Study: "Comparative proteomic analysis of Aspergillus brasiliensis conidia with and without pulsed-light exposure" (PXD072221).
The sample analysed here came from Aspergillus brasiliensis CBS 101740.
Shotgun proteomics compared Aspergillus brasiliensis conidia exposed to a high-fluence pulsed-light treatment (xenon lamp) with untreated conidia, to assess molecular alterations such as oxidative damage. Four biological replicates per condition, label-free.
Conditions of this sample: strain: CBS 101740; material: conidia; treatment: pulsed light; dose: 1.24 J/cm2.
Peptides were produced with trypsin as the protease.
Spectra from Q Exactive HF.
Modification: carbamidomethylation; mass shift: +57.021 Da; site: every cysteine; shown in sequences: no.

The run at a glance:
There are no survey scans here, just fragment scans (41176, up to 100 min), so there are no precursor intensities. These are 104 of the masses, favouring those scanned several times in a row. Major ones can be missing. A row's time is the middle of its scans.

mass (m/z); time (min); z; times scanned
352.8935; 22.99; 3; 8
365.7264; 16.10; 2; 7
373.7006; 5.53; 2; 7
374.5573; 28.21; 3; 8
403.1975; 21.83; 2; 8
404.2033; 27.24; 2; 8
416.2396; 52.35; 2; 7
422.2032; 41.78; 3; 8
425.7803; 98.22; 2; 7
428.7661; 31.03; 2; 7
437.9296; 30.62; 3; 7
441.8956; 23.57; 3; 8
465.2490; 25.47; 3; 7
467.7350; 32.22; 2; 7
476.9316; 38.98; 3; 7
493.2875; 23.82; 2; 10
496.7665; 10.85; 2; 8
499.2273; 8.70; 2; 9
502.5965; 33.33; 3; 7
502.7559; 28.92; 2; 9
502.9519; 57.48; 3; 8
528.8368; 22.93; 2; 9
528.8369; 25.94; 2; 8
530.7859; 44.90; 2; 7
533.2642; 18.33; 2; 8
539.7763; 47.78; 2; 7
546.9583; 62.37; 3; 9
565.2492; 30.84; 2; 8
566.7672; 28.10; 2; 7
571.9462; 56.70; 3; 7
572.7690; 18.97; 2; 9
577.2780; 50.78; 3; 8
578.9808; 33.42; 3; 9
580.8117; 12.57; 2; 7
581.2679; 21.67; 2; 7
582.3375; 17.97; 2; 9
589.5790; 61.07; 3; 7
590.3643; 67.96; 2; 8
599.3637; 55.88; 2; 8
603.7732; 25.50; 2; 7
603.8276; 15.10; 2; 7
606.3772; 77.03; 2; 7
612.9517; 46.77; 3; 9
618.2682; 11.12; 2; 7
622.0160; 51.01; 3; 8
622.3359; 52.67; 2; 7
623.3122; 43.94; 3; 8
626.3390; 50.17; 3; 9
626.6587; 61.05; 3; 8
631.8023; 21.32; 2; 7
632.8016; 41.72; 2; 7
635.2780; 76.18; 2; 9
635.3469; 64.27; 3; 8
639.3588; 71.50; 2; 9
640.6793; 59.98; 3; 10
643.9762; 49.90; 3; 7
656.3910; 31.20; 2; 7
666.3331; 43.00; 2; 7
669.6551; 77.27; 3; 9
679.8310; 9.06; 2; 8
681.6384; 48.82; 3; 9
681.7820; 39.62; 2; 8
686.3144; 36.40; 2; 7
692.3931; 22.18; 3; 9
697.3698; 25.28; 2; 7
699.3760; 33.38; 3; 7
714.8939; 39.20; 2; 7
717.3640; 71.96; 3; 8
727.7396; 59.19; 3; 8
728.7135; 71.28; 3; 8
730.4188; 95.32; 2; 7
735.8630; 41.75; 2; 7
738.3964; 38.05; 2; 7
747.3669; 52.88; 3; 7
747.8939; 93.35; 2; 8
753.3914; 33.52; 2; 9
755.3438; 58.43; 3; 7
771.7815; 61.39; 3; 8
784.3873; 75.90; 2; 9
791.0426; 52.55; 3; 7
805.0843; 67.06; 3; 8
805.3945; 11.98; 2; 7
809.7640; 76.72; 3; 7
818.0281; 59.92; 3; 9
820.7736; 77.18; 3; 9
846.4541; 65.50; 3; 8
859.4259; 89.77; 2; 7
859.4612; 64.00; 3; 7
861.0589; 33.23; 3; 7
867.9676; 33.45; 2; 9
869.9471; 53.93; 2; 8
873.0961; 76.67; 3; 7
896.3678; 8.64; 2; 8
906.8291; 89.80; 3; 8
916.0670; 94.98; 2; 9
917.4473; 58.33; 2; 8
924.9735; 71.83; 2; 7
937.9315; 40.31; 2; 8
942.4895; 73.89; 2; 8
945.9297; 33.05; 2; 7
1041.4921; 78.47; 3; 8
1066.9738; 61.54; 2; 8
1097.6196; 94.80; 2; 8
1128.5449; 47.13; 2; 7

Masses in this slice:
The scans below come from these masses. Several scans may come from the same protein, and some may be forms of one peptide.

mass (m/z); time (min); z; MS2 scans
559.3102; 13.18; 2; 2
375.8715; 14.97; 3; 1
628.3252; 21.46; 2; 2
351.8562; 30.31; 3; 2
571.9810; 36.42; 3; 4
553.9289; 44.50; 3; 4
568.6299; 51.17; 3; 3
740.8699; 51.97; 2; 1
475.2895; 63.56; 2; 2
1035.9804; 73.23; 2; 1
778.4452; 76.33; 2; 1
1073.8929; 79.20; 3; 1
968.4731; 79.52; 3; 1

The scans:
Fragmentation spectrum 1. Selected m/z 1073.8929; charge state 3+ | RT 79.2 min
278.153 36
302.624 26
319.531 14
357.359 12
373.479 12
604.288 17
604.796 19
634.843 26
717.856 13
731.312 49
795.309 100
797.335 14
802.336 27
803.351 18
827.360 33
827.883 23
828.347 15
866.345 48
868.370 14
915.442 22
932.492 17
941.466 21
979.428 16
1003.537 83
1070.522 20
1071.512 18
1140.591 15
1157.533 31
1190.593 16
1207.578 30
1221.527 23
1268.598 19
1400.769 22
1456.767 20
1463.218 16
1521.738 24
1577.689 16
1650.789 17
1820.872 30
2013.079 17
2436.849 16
Candidate sequences:
1. FRAPEALFAPSVLGLESGGIHETTFNSIMK, probability 90%
Source protein: Actin, gamma (ASPBRDRAFT_46489, A0A1L9UBY1)
Fragment matches: b9+ (1003.537), y2+ (278.153), y10+ (1207.578), y17+ (1820.872), b12-H2O++ (634.843), y14+ (1521.738), y8+ (941.466), y9+ (1070.522), b14+ (1456.767), b8+ (932.492), y15+ (1650.789), b20+ (2013.079), y10++ (604.288), b28-NH3++ (1463.218), y13++ (717.856)

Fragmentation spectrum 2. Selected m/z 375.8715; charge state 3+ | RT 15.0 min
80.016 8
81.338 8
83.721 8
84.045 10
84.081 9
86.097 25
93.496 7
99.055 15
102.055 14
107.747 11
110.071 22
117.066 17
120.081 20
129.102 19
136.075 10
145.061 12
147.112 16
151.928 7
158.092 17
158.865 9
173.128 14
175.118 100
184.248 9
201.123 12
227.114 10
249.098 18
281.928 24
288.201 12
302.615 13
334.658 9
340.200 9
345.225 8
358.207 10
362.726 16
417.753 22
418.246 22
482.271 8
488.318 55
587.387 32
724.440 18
Candidate sequences:
1. GSEQHVSIIR, probability 99%
Source protein: 14-3-3 domain-containing protein (ASPBRDRAFT_197436, A0A1L9UGE7)
Fragment matches: y1+ (175.118), y4+ (488.318), y5+ (587.387), imm(L/I) (86.097), imm(H) (110.071), y7-NH3++ (418.246), y7-H2O++ (417.753), y6+ (724.440), a2+ (117.066), y1-NH3+ (158.092), y6++ (362.726), int SI-CO (173.128), imm(E) (102.055), int SI (201.123), y2+ (288.201), b2+ (145.061), imm(E-H2O) (84.045), y8-H2O++ (482.271)

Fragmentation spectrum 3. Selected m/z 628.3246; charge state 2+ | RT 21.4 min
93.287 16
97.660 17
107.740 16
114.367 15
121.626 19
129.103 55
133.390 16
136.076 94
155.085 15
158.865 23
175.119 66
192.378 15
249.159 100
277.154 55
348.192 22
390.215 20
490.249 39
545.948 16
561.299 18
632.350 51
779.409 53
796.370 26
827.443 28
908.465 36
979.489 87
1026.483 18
Candidate sequences:
1. YLAEFASGNKR, probability 99%
Source protein: 14-3-3 domain-containing protein (ASPBRDRAFT_197436, A0A1L9UGE7)
Fragment matches: a2+ (249.159), imm(Y) (136.076), y9+ (979.489), y1+ (175.119), b2+ (277.154), y7+ (779.409), y6+ (632.350), y9++ (490.249), y8+ (908.465), b3+ (348.192), y7++ (390.215), y5+ (561.299)

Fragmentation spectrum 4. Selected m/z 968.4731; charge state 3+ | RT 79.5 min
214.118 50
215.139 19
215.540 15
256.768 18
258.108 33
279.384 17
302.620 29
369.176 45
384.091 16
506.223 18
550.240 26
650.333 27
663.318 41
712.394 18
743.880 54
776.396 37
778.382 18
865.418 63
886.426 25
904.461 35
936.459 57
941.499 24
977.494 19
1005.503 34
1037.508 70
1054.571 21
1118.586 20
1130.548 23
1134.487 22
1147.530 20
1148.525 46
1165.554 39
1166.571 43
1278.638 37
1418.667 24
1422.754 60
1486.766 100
Candidate sequences:
1. EKLCYVALDFEQEIQTASQSSSLEK, probability 90%
Source protein: Actin, gamma (ASPBRDRAFT_46489, A0A1L9UBY1)
Fragment matches: y10+ (1037.508), y8+ (865.418), y9+ (936.459), y11-NH3+ (1148.525), y11+ (1165.554), y12+ (1278.638), y6+ (650.333), y11-H2O+ (1147.530), b8+ (977.494), y7+ (778.382)

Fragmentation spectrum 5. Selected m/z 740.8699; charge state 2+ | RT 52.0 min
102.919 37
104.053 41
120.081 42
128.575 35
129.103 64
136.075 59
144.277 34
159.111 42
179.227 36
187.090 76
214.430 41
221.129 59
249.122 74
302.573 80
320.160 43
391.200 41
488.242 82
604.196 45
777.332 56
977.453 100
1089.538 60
Candidate sequences:
1. TFAAISLSSDPESR, probability 90%
Source protein: Ornithine aminotransferase (ASPBRDRAFT_127157, A0A1L9UHF1)
Fragment matches: y9+ (977.453), y4+ (488.242), b2+ (249.122), a2+ (221.129), y7+ (777.332), b3+ (320.160), imm(F) (120.081), b4+ (391.200)

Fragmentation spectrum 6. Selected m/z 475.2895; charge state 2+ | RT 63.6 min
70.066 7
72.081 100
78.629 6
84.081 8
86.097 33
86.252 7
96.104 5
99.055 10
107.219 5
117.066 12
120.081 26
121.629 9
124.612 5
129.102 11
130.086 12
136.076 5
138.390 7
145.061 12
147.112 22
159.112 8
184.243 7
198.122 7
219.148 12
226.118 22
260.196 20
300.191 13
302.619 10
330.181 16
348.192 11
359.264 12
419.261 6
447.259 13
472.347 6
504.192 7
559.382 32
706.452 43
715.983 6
Candidate sequences:
1. GSVFSIVLK, probability 99%
Source protein: Aminopeptidase (ASPBRDRAFT_55767, A0A1L9UHS6)
Fragment matches: imm(V) (72.081), y6+ (706.452), imm(L/I) (86.097), y5+ (559.382), imm(F) (120.081), y1+ (147.112), b3-H2O+ (226.118), y2+ (260.196), int FSI-H2O (330.181), int SIV (300.191), int VFSI (447.259), b2+ (145.061), y1-NH3+ (130.086), y3+ (359.264), a2+ (117.066), int FSI (348.192), y1-H2O+ (129.102), imm(K-NH3) (84.081), y4+ (472.347)

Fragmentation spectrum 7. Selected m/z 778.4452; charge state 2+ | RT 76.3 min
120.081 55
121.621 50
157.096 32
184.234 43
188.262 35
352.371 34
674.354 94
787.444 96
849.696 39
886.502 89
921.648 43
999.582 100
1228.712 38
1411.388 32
Candidate sequences:
1. VGATDILVLNIANSR, probability 90%
Source protein: ATP phosphoribosyltransferase (ASPBRDRAFT_200732, A0A1L9U4X9)
Fragment matches: y9+ (999.582), y7+ (787.444), y6+ (674.354), y8+ (886.502), b2+ (157.096)

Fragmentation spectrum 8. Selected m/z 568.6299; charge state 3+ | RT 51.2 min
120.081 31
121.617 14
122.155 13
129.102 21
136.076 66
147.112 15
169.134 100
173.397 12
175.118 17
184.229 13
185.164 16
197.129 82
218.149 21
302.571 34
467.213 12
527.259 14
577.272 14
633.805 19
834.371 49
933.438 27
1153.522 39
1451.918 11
Candidate sequences:
1. AGIPVIGYVGSYHGDAK, probability 90%
Source protein: HAD superfamily hydrolase (ASPBRDRAFT_78135, A0A1L9U8F8)
Fragment matches: int PV-CO (169.134), int PV (197.129), imm(Y) (136.076), y8+ (834.371), y11+ (1153.522), y9+ (933.438), y2+ (218.149), y1-H2O+ (129.102), y12++ (633.805), y1+ (147.112), y5+ (527.259)

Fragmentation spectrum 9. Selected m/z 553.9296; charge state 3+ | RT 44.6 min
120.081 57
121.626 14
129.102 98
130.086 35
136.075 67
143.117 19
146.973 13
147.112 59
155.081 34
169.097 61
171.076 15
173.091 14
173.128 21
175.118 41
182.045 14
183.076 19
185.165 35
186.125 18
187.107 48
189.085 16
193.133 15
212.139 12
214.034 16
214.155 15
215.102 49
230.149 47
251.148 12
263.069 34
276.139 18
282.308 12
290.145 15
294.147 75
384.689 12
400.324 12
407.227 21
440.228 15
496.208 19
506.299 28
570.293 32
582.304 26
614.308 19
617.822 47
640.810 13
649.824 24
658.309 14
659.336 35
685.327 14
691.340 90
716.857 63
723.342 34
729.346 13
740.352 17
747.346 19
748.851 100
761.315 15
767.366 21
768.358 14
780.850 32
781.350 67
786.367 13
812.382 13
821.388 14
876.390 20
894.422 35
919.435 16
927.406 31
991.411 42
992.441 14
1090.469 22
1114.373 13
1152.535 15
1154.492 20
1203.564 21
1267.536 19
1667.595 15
Candidate sequences:
1. VDM[Oxidation]AGRDLTDYLM[Oxidation]K, probability 99%
Source protein: Actin, gamma (ASPBRDRAFT_46489, A0A1L9UBY1)
Fragment matches: y13-CH4SO++ (748.851), y1-H2O+ (129.102), y12-CH4SO++ (691.340), y2+ (294.147), imm(Y) (136.075), y1+ (147.112), b2+ (215.102), a2+ (187.107), y2-CH4SO+ (230.149), y11-CH4SO++ (617.822), y1-NH3+ (130.086), y12++ (723.342), y4+ (570.293), y13++ (780.850), y4-CH4SO+ (506.299), y10-CH4SO++ (582.304), y11++ (649.824), b10+ (1090.469), y3+ (407.227), y10++ (614.308), y2-H2O+ (276.139), b7+ (761.315), y6-H2O+ (768.358), y5+ (685.327), y6+ (786.367), y11-H2O++ (640.810), y6-H2O++ (384.689)

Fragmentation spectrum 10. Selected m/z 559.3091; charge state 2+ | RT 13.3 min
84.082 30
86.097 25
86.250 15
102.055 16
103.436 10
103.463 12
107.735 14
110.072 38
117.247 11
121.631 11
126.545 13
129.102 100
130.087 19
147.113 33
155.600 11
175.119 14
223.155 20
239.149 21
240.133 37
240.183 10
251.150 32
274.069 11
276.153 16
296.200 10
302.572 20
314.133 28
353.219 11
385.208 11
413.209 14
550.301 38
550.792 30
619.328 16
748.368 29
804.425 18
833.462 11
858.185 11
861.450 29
Candidate sequences:
1. QKIETELEK, probability 99%
Source protein: 14-3-3 domain-containing protein (ASPBRDRAFT_197436, A0A1L9UGE7)
Fragment matches: y1-H2O+ (129.102), p-H2O++ (550.301), b2-NH3+ (240.133), y1+ (147.113), imm(K-NH3) (84.082), p-NH3++ (550.792), y6+ (748.368), y7+ (861.450), imm(L/I) (86.097), b2-H2O+ (239.149), y1-NH3+ (130.087), y2+ (276.153), imm(E) (102.055), y5+ (619.328), b3-NH3+ (353.219)

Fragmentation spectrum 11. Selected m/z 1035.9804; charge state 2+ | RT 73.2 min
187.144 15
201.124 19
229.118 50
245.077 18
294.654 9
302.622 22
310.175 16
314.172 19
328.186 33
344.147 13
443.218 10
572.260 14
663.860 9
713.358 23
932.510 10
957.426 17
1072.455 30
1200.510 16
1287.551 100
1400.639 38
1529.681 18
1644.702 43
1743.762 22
Candidate sequences:
1. EVVVDEISQDEDYEVFR, probability 99%
Source protein: Cofilin (ASPBRDRAFT_24854, A0A1L9UZQ5)
Fragment matches: y10+ (1287.551), b2+ (229.118), y13+ (1644.702), y11+ (1400.639), b3+ (328.186), y8+ (1072.455), y5+ (713.358), y14+ (1743.762), int VVD (314.172), a2+ (201.124), y12+ (1529.681), int DE (245.077), y7+ (957.426), b3-H2O+ (310.175), y9+ (1200.510), int VDE (344.147)

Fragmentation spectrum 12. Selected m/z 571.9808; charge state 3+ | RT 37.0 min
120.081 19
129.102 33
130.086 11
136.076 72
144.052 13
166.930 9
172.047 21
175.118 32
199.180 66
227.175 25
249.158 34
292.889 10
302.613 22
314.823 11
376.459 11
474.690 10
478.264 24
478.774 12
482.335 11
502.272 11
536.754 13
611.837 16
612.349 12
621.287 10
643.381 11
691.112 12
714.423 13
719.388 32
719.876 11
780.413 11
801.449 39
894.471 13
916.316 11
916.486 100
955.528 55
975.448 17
Candidate sequences: no peptide assigned

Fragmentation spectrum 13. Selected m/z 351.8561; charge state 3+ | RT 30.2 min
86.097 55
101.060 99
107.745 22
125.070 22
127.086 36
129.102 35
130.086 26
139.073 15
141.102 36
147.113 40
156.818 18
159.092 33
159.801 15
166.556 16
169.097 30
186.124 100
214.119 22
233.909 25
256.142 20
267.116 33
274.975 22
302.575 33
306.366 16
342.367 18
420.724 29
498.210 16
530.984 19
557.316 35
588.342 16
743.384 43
Candidate sequences: none found

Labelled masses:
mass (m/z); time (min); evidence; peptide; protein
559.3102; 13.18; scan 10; QKIETELEK; 14-3-3 domain-containing protein (A0A1L9UGE7)
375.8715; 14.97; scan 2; GSEQHVSIIR; 14-3-3 domain-containing protein (A0A1L9UGE7)
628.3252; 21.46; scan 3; YLAEFASGNKR; 14-3-3 domain-containing protein (A0A1L9UGE7)
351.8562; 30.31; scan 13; unassigned; -
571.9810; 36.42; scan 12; unassigned; -
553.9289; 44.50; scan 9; VDM[Oxidation]AGRDLTDYLM[Oxidation]K; Actin, gamma (A0A1L9UBY1)
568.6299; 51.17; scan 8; AGIPVIGYVGSYHGDAK; HAD superfamily hydrolase (A0A1L9U8F8)
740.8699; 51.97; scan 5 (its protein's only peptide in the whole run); TFAAISLSSDPESR; Ornithine aminotransferase (A0A1L9UHF1) (rests on one peptide)
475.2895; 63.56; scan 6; GSVFSIVLK; Aminopeptidase (A0A1L9UHS6)
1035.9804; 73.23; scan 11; EVVVDEISQDEDYEVFR; Cofilin (A0A1L9UZQ5)
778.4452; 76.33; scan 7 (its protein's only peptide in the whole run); VGATDILVLNIANSR; ATP phosphoribosyltransferase (A0A1L9U4X9) (rests on one peptide)
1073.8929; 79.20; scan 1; FRAPEALFAPSVLGLESGGIHETTFNSIMK; Actin, gamma (A0A1L9UBY1)
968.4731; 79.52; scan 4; EKLCYVALDFEQEIQTASQSSSLEK; Actin, gamma (A0A1L9UBY1)

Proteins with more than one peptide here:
- Scans 1, 4 and 9: 3 peptides of Actin, gamma (ASPBRDRAFT_46489, A0A1L9UBY1). These scans cover residues 178-191, 214-238 and 255-284 of its 375 residues.
- Scans 2, 3 and 10: 3 peptides of 14-3-3 domain-containing protein (ASPBRDRAFT_197436, A0A1L9UGE7). These scans cover residues 103-112, 116-124 and 160-170 of its 300 residues.